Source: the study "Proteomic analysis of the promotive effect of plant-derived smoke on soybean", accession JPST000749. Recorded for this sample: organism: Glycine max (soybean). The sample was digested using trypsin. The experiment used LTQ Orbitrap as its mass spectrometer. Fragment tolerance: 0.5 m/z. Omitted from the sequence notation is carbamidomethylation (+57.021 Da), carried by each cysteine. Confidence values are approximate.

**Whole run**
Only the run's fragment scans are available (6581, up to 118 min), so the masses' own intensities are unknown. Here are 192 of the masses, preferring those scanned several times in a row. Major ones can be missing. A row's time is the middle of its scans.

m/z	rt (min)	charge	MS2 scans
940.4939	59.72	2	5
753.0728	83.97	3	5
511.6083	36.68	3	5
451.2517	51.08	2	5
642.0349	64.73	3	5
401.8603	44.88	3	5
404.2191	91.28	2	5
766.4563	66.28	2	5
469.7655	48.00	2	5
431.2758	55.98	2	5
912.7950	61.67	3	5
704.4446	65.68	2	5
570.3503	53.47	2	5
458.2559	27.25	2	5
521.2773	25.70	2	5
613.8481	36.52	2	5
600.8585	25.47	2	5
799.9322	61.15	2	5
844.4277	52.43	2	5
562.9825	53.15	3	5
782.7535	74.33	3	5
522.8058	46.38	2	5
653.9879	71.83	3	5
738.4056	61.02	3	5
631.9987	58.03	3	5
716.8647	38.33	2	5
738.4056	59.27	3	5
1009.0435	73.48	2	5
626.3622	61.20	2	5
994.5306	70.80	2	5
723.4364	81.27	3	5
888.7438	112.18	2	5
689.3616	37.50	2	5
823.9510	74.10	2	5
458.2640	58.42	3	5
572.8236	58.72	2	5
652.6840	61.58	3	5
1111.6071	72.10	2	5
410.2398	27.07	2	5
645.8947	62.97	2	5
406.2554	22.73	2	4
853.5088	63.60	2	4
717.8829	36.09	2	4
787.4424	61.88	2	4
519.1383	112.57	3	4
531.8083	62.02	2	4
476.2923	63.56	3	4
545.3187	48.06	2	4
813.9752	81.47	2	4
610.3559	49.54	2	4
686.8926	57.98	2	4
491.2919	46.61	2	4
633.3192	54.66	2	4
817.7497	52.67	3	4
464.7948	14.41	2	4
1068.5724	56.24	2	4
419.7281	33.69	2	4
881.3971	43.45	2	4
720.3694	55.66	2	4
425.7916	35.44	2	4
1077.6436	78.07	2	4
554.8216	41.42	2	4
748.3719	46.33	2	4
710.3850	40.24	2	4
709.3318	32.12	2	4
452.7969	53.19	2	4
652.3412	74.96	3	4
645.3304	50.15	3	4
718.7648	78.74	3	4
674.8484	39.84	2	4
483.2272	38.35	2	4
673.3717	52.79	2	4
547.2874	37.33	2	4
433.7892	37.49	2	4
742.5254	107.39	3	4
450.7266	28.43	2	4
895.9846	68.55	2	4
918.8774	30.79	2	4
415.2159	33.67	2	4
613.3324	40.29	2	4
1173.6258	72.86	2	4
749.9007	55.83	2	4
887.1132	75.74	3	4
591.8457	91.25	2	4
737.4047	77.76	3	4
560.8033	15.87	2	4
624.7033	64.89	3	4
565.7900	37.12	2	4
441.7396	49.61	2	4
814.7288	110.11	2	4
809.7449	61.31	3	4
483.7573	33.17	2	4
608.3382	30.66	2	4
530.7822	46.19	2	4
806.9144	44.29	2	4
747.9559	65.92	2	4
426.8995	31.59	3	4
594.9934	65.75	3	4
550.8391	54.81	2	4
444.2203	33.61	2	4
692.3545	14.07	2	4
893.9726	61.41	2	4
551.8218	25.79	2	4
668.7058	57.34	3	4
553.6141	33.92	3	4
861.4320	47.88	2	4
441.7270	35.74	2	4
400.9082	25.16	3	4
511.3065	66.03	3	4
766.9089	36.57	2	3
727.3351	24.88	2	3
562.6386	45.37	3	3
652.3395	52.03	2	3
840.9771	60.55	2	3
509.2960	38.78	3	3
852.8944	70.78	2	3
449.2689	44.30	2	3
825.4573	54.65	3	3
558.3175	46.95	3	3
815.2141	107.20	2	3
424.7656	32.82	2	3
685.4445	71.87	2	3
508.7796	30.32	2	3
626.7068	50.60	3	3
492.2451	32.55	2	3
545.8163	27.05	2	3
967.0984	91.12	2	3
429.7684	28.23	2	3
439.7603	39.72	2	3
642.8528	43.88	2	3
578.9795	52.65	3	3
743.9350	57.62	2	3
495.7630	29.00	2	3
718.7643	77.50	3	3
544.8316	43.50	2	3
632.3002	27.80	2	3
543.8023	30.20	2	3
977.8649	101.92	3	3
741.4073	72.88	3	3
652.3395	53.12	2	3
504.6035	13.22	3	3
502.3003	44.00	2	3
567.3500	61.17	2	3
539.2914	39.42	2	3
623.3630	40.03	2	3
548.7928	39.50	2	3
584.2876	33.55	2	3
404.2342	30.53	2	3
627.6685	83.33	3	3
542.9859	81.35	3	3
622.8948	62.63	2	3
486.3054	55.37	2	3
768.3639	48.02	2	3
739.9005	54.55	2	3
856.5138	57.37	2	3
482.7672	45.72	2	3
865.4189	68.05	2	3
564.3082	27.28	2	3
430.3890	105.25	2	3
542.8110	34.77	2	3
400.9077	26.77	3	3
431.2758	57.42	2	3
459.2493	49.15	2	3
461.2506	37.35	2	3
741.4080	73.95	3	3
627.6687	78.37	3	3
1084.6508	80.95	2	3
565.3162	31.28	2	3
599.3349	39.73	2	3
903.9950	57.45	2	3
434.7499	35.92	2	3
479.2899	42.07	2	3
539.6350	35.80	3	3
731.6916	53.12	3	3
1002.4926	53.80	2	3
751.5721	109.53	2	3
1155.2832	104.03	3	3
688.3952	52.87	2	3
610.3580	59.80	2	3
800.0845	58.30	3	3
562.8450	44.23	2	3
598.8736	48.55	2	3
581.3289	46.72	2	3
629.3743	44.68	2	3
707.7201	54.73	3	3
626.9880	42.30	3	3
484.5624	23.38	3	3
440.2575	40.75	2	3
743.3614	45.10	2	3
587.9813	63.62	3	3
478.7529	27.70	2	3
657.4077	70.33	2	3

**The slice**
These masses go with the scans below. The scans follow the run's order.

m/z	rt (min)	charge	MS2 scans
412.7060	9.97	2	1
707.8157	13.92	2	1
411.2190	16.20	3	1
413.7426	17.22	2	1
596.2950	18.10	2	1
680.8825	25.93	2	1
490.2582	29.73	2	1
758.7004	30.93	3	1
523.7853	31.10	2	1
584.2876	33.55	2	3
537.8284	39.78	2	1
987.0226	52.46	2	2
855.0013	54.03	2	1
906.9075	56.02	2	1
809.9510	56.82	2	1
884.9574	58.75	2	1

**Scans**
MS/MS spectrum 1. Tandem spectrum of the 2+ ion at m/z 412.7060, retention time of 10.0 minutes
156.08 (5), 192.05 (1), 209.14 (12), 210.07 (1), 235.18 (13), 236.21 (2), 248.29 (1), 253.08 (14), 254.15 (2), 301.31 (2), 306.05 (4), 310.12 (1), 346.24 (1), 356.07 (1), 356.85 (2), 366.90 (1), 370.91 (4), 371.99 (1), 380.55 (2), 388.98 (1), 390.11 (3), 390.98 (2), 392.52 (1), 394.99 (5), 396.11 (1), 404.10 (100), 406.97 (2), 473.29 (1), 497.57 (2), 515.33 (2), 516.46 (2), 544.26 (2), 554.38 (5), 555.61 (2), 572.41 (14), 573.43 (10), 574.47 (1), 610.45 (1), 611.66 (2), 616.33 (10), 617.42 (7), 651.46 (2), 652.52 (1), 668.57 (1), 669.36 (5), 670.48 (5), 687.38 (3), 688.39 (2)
Marked peaks: y1 +H 156.08, y2 +P 253.08, y5 +TYV 616.33, y6 +A 687.38, b2 +HA 209.14, b5 +TYV 572.41, y2-18 235.18, b5-18 554.38, p-18(2+) 404.10
First choice: HATYVPH
Estimated confidence: confident, 99%
Close rivals: none

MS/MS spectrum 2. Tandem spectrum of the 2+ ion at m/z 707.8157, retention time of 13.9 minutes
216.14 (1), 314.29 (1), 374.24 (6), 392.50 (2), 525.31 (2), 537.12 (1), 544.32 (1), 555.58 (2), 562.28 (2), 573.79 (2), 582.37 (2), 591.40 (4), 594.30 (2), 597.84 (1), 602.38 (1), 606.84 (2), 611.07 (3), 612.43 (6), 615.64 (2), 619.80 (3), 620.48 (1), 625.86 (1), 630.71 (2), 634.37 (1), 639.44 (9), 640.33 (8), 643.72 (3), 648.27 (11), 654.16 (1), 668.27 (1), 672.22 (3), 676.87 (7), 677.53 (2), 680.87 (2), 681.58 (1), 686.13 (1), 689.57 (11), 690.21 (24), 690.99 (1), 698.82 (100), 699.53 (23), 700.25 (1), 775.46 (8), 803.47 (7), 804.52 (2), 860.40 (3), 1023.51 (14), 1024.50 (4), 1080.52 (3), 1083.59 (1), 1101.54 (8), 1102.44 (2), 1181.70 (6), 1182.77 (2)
Marked peaks: y11 1101.54, b6 525.31, b8 +DY 803.47, b9 +G 860.40, b10 +Y 1023.51, b11 +G 1080.52, b12 +T 1181.70, b12(2+) 591.40, b14(2+) +GG 648.27, y5-18 374.24, y7-18 594.30, b14-18(2+) 639.44, p-18(2+) 698.82, b8+i 804.52, b10+i 1024.50, y11+i 1102.44, b12+i 1182.77
First choice: AGGKPNDYGYGTGGT
Estimated confidence: confident, 99%
Close rivals: none

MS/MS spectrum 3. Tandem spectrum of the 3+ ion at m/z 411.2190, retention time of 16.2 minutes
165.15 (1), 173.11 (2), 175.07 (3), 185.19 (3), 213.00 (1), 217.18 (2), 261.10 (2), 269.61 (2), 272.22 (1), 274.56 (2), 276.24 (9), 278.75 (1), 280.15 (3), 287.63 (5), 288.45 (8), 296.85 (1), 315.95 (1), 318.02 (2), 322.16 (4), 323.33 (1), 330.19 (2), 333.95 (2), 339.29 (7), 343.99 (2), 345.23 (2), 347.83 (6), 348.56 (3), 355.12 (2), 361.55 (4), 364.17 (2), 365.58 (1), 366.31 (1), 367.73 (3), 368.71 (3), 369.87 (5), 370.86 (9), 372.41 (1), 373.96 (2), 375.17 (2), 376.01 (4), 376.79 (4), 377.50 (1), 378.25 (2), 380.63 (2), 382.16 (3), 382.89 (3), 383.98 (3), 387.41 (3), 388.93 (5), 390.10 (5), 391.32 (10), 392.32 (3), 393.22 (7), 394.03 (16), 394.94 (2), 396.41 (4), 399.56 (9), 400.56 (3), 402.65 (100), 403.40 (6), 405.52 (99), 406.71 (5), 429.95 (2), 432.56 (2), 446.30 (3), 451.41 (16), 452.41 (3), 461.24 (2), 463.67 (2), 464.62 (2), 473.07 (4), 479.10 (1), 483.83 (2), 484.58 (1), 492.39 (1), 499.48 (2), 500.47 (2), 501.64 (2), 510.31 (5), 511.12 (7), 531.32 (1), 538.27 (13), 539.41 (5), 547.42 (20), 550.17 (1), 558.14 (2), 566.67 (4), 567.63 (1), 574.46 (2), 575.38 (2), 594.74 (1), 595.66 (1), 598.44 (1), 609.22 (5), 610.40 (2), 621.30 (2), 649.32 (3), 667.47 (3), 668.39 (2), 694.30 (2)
Marked peaks: y2 +IR 288.45, y3 +Y 451.41, y4 +S 538.27, y5 +E 667.47, b7(2+) 391.32, b5-18 547.42, p-18(3+) 405.52, y3+i 452.41, y4+i 539.41
First choice: VLHSQESYIR
Estimated confidence: confident, 98%
Close rivals: none

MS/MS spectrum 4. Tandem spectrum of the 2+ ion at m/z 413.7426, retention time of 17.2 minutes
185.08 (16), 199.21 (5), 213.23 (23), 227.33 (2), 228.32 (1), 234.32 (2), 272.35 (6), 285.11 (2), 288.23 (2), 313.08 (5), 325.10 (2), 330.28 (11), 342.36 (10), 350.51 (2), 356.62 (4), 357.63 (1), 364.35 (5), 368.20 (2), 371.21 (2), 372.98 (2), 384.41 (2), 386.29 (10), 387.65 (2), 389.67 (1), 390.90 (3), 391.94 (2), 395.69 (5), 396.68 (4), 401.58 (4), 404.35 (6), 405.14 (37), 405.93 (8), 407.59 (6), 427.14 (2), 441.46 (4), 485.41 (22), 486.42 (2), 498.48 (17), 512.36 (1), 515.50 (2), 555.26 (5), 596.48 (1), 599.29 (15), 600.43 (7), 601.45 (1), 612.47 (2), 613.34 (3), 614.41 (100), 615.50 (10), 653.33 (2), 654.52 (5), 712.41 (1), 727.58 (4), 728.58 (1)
Marked peaks: y2 +PR 272.35, y3 +N 386.29, y4 +V 485.41, y5 +E 614.41, y6 +L 727.58, y6(2+) 364.35, b2 +VL 213.23, b3 +E 342.36, b4 +V 441.46, p-18(2+) 405.14, y4+i 486.42, y5+i 615.50, y6+i 728.58
First choice: VLEVNPR
Estimated confidence: confident, 99%
Close rivals: none

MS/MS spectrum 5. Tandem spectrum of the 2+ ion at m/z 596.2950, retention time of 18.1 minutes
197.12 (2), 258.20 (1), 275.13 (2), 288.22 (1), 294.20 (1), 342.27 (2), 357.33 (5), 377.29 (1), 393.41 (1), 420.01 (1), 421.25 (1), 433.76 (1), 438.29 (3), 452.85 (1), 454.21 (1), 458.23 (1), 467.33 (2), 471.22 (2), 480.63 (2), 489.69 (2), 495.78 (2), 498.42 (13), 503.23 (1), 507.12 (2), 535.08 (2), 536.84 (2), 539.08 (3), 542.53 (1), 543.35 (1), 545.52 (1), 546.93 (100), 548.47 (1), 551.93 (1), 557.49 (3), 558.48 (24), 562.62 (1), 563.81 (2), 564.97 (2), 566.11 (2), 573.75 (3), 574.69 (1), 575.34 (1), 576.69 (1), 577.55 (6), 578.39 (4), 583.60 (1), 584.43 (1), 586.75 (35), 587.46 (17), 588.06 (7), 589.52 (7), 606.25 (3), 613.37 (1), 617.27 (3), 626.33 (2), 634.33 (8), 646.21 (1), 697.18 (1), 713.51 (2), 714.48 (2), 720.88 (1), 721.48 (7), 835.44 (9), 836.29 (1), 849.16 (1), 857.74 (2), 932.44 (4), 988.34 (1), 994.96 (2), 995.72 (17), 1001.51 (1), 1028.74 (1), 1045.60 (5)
Marked peaks: y5 558.48, y6 +Y 721.48, y7 +N 835.44, y8 +C 995.72, y8(2+) 498.42, y9(2+) +P 546.93, b2 +VP 197.12, b4 +CN 471.22, b5 +Y 634.33, b8 +PSN 932.44, b9 +I 1045.60, b5-17 617.27, b6-17 714.48, p-18(2+) 587.46, y7+i 836.29
First choice: VPCNYPSNIK
Estimated confidence: confident, 99%
Close rivals: none

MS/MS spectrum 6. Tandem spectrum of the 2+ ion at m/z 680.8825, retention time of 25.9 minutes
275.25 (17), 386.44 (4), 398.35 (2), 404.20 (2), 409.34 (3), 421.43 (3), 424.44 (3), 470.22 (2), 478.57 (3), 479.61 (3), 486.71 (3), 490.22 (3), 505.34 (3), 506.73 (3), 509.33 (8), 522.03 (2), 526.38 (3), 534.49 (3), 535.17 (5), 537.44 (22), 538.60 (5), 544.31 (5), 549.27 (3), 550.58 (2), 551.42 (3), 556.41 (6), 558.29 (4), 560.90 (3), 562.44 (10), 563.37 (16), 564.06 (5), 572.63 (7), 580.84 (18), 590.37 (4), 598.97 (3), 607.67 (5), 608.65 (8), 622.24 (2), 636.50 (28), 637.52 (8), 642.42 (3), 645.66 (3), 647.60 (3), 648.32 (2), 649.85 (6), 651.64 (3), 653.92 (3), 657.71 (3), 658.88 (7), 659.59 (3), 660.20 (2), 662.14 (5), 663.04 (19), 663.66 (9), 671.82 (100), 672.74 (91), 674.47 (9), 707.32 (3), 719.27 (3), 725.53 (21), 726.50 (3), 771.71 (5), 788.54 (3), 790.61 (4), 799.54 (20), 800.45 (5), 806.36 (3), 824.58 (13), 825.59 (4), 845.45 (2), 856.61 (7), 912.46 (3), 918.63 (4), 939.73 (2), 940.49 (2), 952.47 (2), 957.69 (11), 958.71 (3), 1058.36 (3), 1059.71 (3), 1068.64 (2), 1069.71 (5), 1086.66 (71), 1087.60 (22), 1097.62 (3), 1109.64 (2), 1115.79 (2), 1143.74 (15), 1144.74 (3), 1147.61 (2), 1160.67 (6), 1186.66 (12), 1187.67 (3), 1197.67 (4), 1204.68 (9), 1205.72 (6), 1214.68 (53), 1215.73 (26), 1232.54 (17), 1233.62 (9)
Marked peaks: y3 +GAK 275.25, y4 +E 404.20, y5 +T 505.34, y6 +G 562.44, y7 +Y 725.53, y8 +V 824.58, y12 1204.68, b4 424.44, b5 +I 537.44, b6 +V 636.50, b7 +Y 799.54, b8 +G 856.61, b9 +T 957.69, b10 +E 1086.66, b11 +G 1143.74, b12 +A 1214.68, y6-18 544.31, b10-18 1068.64, b10-17 1069.71, b12-17 1197.67, a5 509.33, y12-18 or a12 1186.66, p-18(2+) 671.82, b5+i 538.60, b6+i 637.52, y7+i 726.50, b7+i 800.45, y8+i 825.59, b9+i 958.71, b10+i 1087.60, b11+i 1144.74, y12+i 1205.72, b12+i 1215.73
First choice: RGPLIVYGTEGAK
Estimated confidence: confident, 99%
Close rivals: none

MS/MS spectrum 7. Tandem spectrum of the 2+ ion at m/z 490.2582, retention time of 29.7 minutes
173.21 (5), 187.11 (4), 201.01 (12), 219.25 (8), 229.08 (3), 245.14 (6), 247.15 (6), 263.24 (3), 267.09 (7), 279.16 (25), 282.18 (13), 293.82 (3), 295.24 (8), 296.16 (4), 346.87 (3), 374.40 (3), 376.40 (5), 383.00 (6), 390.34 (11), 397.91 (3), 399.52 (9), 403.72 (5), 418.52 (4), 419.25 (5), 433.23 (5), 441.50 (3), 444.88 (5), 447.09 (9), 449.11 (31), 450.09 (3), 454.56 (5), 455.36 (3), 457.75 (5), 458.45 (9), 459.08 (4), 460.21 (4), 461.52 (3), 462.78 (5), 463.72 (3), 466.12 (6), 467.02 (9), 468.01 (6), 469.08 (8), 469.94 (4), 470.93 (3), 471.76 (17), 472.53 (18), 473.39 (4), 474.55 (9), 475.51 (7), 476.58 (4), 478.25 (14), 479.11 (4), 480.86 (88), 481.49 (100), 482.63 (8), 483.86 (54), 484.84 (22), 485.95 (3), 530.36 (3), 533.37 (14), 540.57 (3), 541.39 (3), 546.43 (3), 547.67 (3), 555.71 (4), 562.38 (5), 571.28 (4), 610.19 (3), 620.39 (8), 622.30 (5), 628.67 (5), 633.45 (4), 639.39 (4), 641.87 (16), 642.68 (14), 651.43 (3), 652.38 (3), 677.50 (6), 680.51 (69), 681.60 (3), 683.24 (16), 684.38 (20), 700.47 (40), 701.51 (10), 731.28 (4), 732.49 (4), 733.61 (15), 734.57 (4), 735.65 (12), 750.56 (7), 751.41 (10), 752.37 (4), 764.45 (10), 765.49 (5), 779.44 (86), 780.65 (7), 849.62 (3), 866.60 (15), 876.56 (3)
Marked peaks: y5 533.37, y6 +F 680.51, y7 +V 779.44, y7(2+) 390.34, y8 +S 866.60, b5 562.38, b6 +A 633.45, b3-18 282.18, a2 173.21, b2 or y4-18(2+) 201.01, p-18(2+) 481.49, y6+i 681.60
First choice: LSVFDAAEK
Estimated confidence: fairly confident, 95%
Close rivals: none

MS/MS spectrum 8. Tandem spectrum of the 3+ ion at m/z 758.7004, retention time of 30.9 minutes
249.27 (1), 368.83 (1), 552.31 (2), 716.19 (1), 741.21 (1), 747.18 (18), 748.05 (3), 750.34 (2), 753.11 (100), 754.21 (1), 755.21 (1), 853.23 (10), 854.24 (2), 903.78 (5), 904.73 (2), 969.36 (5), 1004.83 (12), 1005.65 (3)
Marked peaks: y15(2+) 853.23, y16(2+) +T 903.78, y17(2+) +M 969.36, y18(2+) +A 1004.83, p-18(3+) 753.11
First choice: EHAMTPVPQFTSPDYKPSNK
Estimated confidence: fairly confident, 90%
Close rivals: none

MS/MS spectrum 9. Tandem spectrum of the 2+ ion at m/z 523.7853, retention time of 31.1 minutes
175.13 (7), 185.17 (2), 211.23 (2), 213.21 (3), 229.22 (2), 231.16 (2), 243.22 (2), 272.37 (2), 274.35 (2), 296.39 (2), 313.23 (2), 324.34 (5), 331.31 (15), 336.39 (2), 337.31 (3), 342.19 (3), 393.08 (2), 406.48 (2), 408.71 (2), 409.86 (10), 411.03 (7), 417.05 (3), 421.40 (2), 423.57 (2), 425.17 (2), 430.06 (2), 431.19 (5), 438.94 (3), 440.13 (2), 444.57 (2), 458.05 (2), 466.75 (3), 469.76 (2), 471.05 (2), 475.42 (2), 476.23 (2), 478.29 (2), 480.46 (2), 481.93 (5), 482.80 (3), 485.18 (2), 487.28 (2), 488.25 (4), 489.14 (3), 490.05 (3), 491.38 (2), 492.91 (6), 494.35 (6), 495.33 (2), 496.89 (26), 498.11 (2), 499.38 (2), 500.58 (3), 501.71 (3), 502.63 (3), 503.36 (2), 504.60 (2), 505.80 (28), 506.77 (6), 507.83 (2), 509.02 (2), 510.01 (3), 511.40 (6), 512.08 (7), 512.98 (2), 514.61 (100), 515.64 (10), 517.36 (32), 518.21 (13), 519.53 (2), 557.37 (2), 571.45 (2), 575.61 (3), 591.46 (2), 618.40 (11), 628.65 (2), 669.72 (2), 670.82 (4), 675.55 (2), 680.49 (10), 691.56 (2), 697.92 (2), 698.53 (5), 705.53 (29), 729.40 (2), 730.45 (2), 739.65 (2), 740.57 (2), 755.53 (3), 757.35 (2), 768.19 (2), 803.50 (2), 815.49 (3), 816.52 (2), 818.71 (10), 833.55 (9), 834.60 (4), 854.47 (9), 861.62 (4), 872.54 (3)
Marked peaks: y1 +R 175.13, y2 +V 274.35, y3 +G 331.31, y4 +W 517.36, y5 +T 618.40, y6 +S 705.53, y7 +I 818.71, y7(2+) 409.86, b2 +EV 229.22, b3 +I 342.19, b8 872.54, b3-18 324.34, b7-18 755.53, b8-18 854.47, p-18(2+) 514.61, y4+i 518.21
First choice: EVISTWGVR
Estimated confidence: confident, 99%
Close rivals: none

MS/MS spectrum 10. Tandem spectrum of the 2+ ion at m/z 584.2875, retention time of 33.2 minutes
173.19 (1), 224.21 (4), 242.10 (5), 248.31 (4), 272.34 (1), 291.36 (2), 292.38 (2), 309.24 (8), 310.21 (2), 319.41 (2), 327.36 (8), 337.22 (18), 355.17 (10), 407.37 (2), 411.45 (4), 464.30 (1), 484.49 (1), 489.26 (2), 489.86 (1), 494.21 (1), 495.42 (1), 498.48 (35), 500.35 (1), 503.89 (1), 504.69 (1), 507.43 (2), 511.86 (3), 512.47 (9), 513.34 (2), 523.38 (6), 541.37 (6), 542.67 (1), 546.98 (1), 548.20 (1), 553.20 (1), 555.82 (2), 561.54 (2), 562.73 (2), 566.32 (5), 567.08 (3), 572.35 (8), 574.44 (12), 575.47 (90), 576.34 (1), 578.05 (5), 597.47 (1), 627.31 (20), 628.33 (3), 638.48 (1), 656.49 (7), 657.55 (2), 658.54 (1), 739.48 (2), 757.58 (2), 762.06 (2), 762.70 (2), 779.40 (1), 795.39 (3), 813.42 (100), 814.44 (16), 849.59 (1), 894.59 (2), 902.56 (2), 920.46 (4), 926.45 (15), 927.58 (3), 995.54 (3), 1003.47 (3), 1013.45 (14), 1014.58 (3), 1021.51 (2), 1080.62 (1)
Marked peaks: y2 +TK 248.31, y3 +Y 411.45, y4 +T 512.47, y5 +D 627.31, y6 +W 813.42, y6(2+) 407.37, y7 +I 926.45, y8 +S 1013.45, y9(2+) +P 555.82, b3 +GPS 242.10, b4 +I 355.17, b5 +W 541.37, b6 +D 656.49, b8 +TY 920.46, b9 +T 1021.51, y6-18 795.39, y8-18 995.54, y8-18(2+) 498.48, b3-18 224.21, b4-18 337.22, b5-18 523.38, b7-18 739.48, b8-18 902.56, b9-18 1003.47, a4 327.36, p-18(2+) 575.47, y4+i 513.34, b6+i 657.55, y6+i 814.44, y7+i 927.58, y8+i 1014.58
First choice: GPSIWDTYTK
Estimated confidence: confident, 99%
Close rivals: none

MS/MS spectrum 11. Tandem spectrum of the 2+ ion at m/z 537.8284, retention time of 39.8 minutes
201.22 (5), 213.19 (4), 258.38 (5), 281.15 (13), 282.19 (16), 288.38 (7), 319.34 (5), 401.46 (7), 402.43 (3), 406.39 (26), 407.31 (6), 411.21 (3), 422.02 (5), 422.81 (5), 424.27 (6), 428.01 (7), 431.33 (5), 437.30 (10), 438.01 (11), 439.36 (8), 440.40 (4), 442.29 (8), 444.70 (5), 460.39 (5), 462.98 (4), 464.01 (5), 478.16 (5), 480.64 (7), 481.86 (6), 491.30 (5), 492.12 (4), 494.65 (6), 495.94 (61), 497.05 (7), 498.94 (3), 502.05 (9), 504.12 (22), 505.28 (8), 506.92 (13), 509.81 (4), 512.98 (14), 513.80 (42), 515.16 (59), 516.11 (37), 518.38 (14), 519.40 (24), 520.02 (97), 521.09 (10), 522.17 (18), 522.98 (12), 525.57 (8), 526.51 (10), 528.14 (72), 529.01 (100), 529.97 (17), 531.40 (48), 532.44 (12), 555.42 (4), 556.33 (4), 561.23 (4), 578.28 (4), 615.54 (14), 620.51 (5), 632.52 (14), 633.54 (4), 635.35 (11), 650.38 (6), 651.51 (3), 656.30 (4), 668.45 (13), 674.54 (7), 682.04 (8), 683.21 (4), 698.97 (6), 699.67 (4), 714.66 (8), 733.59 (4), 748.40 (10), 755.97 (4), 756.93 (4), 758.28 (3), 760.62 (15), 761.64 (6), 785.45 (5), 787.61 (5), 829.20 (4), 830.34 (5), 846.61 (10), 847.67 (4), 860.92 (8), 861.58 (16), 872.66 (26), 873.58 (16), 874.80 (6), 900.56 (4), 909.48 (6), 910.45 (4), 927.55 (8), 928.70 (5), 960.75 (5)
Marked peaks: y5 615.54, y7 +AV 785.45, y8 +S 872.66, b5 460.39, b6 +T 561.23, b9 +LIL 900.56, b5-18 442.29, b7-18 656.30, p-18(2+) 529.01, y8+i 873.58
First choice: TTSAVTLILR
Estimated confidence: leaning, 80%
Close rivals: ISIQLISATK via the M+1 peak (doubtful, 10%)

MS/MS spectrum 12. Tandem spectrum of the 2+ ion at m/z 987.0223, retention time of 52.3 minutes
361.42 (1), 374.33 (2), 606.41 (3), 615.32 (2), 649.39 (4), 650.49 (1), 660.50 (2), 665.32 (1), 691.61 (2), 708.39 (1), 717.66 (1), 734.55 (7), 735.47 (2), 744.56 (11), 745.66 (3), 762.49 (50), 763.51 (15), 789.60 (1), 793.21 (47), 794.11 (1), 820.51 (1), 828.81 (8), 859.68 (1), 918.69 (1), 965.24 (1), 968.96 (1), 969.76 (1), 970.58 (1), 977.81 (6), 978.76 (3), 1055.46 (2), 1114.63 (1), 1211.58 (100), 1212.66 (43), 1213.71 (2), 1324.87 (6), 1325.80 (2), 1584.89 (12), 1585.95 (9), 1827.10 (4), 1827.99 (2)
Marked peaks: y7 660.50, y12 1211.58, y12(2+) 606.41, y13 +L 1324.87, y15 +PY 1584.89, y15(2+) 793.21, y16(2+) +A 828.81, b6 649.39, b7 +L 762.49, b18 1827.10, a7 734.55, b7-18 or y14(2+) 744.56, b6+i 650.49, b7+i 763.51, y12+i 1212.66, y13+i 1325.80, y15+i 1585.95, b18+i 1827.99
First choice: LGFAPYLPPVEEGANSALK
Estimated confidence: confident, 99%
Close rivals: none

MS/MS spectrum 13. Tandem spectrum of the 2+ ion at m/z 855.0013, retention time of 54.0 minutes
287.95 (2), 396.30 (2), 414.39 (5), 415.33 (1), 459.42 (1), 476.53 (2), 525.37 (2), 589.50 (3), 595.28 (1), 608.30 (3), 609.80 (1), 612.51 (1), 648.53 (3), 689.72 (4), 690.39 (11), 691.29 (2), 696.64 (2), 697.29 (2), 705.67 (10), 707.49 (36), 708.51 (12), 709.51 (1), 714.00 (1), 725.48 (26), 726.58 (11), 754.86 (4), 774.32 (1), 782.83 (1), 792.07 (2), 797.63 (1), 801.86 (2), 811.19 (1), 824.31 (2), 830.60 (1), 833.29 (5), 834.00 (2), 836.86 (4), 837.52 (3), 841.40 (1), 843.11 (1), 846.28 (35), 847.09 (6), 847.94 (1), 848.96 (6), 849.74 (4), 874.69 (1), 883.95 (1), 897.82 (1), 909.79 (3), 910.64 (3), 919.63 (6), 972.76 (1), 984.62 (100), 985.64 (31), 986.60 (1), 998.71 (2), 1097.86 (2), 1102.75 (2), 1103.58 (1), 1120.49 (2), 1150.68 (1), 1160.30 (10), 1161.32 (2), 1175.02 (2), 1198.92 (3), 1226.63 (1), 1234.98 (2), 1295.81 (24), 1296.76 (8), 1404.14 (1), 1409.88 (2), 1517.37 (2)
Marked peaks: y4 476.53, y5 +L 589.50, y9 984.62, y10 +I 1097.86, y11 +T 1198.92, y12 +P 1295.81, y12(2+) 648.53, y13(2+) +N 705.67, b4 414.39, b7 +PTI 725.48, y13-18(2+) 696.64, b7-18 707.49, p-18(2+) 846.28, b4+i 415.33, b7+i 726.58, y9+i 985.64, y12+i 1296.76
First choice: VTVNPTIPANLLTSIR
Estimated confidence: confident, 99%
Close rivals: none

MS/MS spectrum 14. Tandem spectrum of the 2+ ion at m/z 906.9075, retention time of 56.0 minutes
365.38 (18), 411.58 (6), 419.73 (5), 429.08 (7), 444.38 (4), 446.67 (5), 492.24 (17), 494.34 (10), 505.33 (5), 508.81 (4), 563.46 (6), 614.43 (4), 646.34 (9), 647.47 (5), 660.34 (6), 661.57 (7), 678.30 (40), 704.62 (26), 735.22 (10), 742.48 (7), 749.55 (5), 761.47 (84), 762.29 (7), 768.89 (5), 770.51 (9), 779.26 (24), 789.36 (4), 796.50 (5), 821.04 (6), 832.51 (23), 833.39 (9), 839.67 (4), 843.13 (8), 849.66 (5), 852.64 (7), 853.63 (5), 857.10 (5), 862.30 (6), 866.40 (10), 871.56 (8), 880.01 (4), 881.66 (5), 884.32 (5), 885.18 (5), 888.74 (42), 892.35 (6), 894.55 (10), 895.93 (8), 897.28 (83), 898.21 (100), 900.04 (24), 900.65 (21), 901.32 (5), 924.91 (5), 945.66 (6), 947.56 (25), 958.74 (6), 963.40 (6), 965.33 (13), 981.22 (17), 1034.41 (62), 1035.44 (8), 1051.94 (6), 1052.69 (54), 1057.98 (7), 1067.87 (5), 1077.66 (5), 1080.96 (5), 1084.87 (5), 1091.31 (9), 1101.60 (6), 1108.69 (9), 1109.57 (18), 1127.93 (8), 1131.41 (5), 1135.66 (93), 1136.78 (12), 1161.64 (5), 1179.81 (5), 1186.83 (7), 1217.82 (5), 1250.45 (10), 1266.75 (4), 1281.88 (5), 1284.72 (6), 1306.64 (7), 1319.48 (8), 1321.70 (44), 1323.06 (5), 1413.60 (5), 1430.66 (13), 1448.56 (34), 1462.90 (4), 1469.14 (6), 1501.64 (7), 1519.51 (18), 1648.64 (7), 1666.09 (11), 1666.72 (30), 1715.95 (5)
Marked peaks: y3 +AFK 365.38, y4 +E 494.34, y6 +PL 704.62, y7 +G 761.47, y8 +A 832.51, y9 +D 947.56, y10 +S 1034.41, y11 +T 1135.66, y12 +W 1321.70, y13(2+) +F 735.22, y15(2+) +GD 821.04, b5 492.24, b6 +W 678.30, b7 +T 779.26, b8 +S 866.40, b9 +D 981.22, b10 +A 1052.69, b11 +G 1109.57, b13 +PL 1319.48, b14 +E 1448.56, b15 +A 1519.51, b16 +F 1666.72, b6-18 660.34, b9-18 963.40, b11-18 1091.31, b14-18 1430.66, b15-18 1501.64, b16-18 1648.64, p-18(2+) 898.21, y7+i 762.29, y8+i 833.39, y10+i 1035.44, y11+i 1136.78
First choice: DGGDFWTSDAGPLEAFK
Estimated confidence: confident, 99%
Close rivals: none

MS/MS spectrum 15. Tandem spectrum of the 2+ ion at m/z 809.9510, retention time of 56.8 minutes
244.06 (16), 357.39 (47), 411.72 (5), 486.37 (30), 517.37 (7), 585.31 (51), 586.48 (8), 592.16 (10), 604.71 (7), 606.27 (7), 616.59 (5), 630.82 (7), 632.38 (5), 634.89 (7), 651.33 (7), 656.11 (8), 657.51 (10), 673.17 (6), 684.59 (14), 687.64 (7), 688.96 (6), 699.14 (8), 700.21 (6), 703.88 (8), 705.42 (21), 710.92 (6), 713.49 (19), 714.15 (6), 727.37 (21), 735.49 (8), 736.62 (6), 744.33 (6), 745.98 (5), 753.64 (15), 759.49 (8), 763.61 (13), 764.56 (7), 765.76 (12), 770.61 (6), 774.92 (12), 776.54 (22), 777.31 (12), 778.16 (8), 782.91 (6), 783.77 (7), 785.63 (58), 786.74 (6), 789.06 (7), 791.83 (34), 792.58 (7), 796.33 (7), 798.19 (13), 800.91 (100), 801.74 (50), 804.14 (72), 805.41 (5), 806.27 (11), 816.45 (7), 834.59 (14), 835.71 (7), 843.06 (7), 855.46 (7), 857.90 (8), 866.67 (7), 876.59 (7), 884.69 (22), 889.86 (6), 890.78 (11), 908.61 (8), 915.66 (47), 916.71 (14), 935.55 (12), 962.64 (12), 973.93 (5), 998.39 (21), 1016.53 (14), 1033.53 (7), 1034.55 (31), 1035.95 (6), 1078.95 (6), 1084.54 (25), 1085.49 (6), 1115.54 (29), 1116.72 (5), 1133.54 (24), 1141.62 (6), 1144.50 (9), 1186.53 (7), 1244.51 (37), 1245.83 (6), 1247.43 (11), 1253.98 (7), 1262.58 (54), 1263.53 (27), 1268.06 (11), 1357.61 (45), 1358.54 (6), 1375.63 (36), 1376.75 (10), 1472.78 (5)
Marked peaks: y2 +PK 244.06, y3 +I 357.39, y4 +E 486.37, y5 +V 585.31, y6 +V 684.59, y7 +T 785.63, y8 +V 884.69, y10 +SL 1084.54, y11 +Y 1247.43, b6 735.49, b7 +V 834.59, b8 +T 935.55, b9 +V 1034.55, b10 +V 1133.54, b11 +E 1262.58, b12 +I 1375.63, b4-18 517.37, b7-18 816.45, b9-18 1016.53, b10-18 1115.54, b11-18 1244.51, b12-18 1357.61, p-18(2+) 800.91, y5+i 586.48, y7+i 786.74, b7+i 835.71, y10+i 1085.49, b10-18+i 1116.72, b11+i 1263.53, b12-18+i 1358.54, b12+i 1376.75
First choice: EELYSLVTVVEIPK
Estimated confidence: confident, 99%
Close rivals: none

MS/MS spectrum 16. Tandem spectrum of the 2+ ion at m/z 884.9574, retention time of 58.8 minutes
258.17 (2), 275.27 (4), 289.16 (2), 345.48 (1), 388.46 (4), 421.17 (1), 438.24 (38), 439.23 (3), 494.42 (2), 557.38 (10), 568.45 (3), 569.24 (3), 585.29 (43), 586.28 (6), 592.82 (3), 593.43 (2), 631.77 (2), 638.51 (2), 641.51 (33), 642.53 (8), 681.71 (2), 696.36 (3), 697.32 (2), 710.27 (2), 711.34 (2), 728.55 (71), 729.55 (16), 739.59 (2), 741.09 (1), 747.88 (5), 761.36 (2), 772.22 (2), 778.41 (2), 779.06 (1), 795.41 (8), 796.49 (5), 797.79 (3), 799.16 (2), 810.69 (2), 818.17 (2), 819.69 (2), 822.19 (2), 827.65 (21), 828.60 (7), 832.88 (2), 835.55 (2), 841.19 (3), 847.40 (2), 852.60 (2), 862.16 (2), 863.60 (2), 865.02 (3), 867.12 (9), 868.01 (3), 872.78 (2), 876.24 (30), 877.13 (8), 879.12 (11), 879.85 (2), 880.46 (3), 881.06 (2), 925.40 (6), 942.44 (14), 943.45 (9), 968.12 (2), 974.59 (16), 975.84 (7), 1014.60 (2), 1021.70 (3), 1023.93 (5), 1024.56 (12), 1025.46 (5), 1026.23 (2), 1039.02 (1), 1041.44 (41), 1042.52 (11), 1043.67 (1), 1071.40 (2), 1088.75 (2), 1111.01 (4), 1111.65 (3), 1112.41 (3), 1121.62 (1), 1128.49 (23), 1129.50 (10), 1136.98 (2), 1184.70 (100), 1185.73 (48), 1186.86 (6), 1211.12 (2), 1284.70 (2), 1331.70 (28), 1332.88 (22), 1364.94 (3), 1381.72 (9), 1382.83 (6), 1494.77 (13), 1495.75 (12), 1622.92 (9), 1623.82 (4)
Marked peaks: y3 +LQK 388.46, y6 +PGV 641.51, y7 +S 728.55, y8 +V 827.65, y9 +F 974.59, y11 +PL 1184.70, y11(2+) 592.82, y12 +F 1331.70, b3 +NCY 438.24, b4 +F 585.29, b6 +PL 795.41, b7 +F 942.44, b8 +V 1041.44, b9 +S 1128.49, b12 +PGV 1381.72, b14 +LQ 1622.92, y7-17 711.34, b7-17 925.40, b8-17 1024.56, b9-17 1111.65, a4 557.38, y13 or b13 1494.77, p-18(2+) 876.24, b3+i 439.23, b4+i 586.28, y6+i 642.53, y7+i 729.55, b6+i 796.49, y8+i 828.60, b7+i 943.45, b8-17+i 1025.46, b8+i 1042.52, b9+i 1129.50, y11+i 1185.73, y12+i 1332.88, b12+i 1382.83, b14+i 1623.82
First choice: NCYFPLFVSPGVLQK
Estimated confidence: confident, 99%
Close rivals: none

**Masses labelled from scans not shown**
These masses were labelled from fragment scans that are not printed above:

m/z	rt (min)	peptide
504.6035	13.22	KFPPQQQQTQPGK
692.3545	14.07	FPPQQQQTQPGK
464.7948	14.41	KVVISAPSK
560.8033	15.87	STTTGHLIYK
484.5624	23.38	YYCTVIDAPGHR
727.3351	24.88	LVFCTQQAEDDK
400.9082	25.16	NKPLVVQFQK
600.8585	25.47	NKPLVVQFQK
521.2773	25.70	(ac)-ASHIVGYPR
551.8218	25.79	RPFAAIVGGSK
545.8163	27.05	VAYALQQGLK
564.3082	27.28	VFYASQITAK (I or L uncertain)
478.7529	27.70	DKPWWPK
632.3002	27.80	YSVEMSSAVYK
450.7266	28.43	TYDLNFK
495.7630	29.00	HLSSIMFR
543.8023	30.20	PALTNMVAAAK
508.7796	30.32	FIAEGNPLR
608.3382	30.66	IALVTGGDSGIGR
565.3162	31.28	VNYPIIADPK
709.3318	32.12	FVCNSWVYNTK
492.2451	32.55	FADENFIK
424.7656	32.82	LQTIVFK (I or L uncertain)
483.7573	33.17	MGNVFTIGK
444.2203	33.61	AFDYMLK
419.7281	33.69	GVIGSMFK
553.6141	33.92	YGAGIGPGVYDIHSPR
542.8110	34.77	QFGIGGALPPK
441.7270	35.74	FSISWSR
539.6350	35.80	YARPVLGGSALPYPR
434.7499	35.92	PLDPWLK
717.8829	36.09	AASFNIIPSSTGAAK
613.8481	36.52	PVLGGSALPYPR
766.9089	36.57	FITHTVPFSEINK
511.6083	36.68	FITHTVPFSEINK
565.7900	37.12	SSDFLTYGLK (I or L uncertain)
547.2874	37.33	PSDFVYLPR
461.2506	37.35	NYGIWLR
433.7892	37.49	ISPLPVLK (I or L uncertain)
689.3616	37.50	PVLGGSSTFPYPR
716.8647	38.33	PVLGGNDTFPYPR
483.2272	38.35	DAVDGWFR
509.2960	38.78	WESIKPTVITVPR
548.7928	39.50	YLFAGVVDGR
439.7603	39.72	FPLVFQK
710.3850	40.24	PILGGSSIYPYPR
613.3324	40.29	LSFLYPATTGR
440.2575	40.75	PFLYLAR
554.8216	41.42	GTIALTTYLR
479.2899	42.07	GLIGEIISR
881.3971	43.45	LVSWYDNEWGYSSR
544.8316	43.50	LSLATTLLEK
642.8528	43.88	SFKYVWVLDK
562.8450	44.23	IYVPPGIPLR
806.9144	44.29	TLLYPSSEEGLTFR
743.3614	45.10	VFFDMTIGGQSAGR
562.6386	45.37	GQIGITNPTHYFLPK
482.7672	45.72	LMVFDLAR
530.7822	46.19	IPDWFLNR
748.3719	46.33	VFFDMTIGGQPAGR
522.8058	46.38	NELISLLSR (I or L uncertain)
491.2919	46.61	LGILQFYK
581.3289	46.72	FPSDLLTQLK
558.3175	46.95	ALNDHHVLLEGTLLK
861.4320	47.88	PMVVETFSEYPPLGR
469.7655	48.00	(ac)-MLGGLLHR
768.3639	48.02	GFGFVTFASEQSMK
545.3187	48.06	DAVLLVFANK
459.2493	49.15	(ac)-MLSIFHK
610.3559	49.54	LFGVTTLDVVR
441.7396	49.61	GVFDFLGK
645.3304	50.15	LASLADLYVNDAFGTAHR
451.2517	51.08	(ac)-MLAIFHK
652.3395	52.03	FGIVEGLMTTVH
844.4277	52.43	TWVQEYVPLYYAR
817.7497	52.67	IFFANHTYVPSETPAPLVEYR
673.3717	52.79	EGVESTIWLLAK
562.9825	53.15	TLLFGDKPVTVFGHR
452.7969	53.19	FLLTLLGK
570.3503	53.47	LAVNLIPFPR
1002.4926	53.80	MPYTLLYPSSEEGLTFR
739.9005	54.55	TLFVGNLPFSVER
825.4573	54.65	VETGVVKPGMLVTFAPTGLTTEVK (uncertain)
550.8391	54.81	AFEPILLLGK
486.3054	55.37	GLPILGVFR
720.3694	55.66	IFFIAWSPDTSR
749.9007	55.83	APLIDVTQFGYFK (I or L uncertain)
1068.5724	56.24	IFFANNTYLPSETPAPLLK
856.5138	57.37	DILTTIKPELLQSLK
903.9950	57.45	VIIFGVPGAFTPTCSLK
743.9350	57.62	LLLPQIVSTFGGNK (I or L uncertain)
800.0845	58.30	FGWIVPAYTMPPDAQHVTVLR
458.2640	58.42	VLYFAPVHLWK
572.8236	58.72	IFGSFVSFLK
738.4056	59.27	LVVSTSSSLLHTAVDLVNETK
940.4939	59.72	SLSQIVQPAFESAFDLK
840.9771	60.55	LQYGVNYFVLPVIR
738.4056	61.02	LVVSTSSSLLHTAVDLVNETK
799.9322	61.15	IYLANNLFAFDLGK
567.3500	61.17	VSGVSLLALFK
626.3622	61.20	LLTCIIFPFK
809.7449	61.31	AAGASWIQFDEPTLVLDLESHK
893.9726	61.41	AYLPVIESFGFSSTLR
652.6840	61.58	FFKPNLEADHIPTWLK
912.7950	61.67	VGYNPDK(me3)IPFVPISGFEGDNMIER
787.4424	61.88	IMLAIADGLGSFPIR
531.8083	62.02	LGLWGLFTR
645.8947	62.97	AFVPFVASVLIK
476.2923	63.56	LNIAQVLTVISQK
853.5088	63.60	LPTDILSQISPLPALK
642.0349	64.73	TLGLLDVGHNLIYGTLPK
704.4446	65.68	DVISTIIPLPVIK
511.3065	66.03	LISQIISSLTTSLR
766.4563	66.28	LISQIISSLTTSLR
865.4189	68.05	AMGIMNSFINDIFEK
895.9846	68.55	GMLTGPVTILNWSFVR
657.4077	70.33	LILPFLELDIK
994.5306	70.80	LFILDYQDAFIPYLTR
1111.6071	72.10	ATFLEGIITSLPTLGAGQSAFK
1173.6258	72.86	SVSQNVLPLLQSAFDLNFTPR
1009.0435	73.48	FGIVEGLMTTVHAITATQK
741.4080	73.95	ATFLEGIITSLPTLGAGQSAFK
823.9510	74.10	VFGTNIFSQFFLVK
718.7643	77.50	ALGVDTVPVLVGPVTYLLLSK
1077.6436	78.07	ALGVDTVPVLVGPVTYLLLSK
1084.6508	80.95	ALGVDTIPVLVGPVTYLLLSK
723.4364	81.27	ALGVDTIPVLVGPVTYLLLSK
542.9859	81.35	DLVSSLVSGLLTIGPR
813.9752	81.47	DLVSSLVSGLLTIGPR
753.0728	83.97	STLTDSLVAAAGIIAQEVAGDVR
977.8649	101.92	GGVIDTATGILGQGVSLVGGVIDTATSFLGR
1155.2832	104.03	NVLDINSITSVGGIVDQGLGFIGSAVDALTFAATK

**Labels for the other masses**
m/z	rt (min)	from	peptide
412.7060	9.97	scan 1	HATYVPH
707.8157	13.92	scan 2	AGGKPNDYGYGTGGT
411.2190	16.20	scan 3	VLHSQESYIR
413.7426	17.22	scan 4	VLEVNPR
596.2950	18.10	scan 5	VPCNYPSNIK
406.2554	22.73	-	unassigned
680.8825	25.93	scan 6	RGPLIVYGTEGAK
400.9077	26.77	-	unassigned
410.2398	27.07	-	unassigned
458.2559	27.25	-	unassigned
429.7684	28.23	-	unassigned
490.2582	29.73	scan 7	LSVFDAAEK
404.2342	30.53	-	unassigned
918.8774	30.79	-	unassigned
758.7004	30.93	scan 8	EHAMTPVPQFTSPDYKPSNK
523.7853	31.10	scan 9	EVISTWGVR
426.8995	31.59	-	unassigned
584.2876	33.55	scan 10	GPSIWDTYTK
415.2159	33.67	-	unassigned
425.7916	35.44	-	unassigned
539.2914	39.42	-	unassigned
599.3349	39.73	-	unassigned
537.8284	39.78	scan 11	TTSAVTLILR (uncertain)
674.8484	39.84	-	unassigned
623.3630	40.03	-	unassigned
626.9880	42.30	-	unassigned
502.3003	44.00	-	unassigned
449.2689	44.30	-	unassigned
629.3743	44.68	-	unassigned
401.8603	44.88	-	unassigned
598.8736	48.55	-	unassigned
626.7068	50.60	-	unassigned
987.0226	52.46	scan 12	LGFAPYLPPVEEGANSALK
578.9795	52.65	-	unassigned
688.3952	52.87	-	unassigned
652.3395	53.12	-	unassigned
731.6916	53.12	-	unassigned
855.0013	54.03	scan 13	VTVNPTIPANLLTSIR
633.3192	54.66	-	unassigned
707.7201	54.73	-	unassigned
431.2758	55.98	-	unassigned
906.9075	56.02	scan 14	DGGDFWTSDAGPLEAFK
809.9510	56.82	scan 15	EELYSLVTVVEIPK
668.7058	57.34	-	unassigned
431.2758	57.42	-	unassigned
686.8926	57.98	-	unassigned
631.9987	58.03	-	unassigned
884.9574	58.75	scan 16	NCYFPLFVSPGVLQK
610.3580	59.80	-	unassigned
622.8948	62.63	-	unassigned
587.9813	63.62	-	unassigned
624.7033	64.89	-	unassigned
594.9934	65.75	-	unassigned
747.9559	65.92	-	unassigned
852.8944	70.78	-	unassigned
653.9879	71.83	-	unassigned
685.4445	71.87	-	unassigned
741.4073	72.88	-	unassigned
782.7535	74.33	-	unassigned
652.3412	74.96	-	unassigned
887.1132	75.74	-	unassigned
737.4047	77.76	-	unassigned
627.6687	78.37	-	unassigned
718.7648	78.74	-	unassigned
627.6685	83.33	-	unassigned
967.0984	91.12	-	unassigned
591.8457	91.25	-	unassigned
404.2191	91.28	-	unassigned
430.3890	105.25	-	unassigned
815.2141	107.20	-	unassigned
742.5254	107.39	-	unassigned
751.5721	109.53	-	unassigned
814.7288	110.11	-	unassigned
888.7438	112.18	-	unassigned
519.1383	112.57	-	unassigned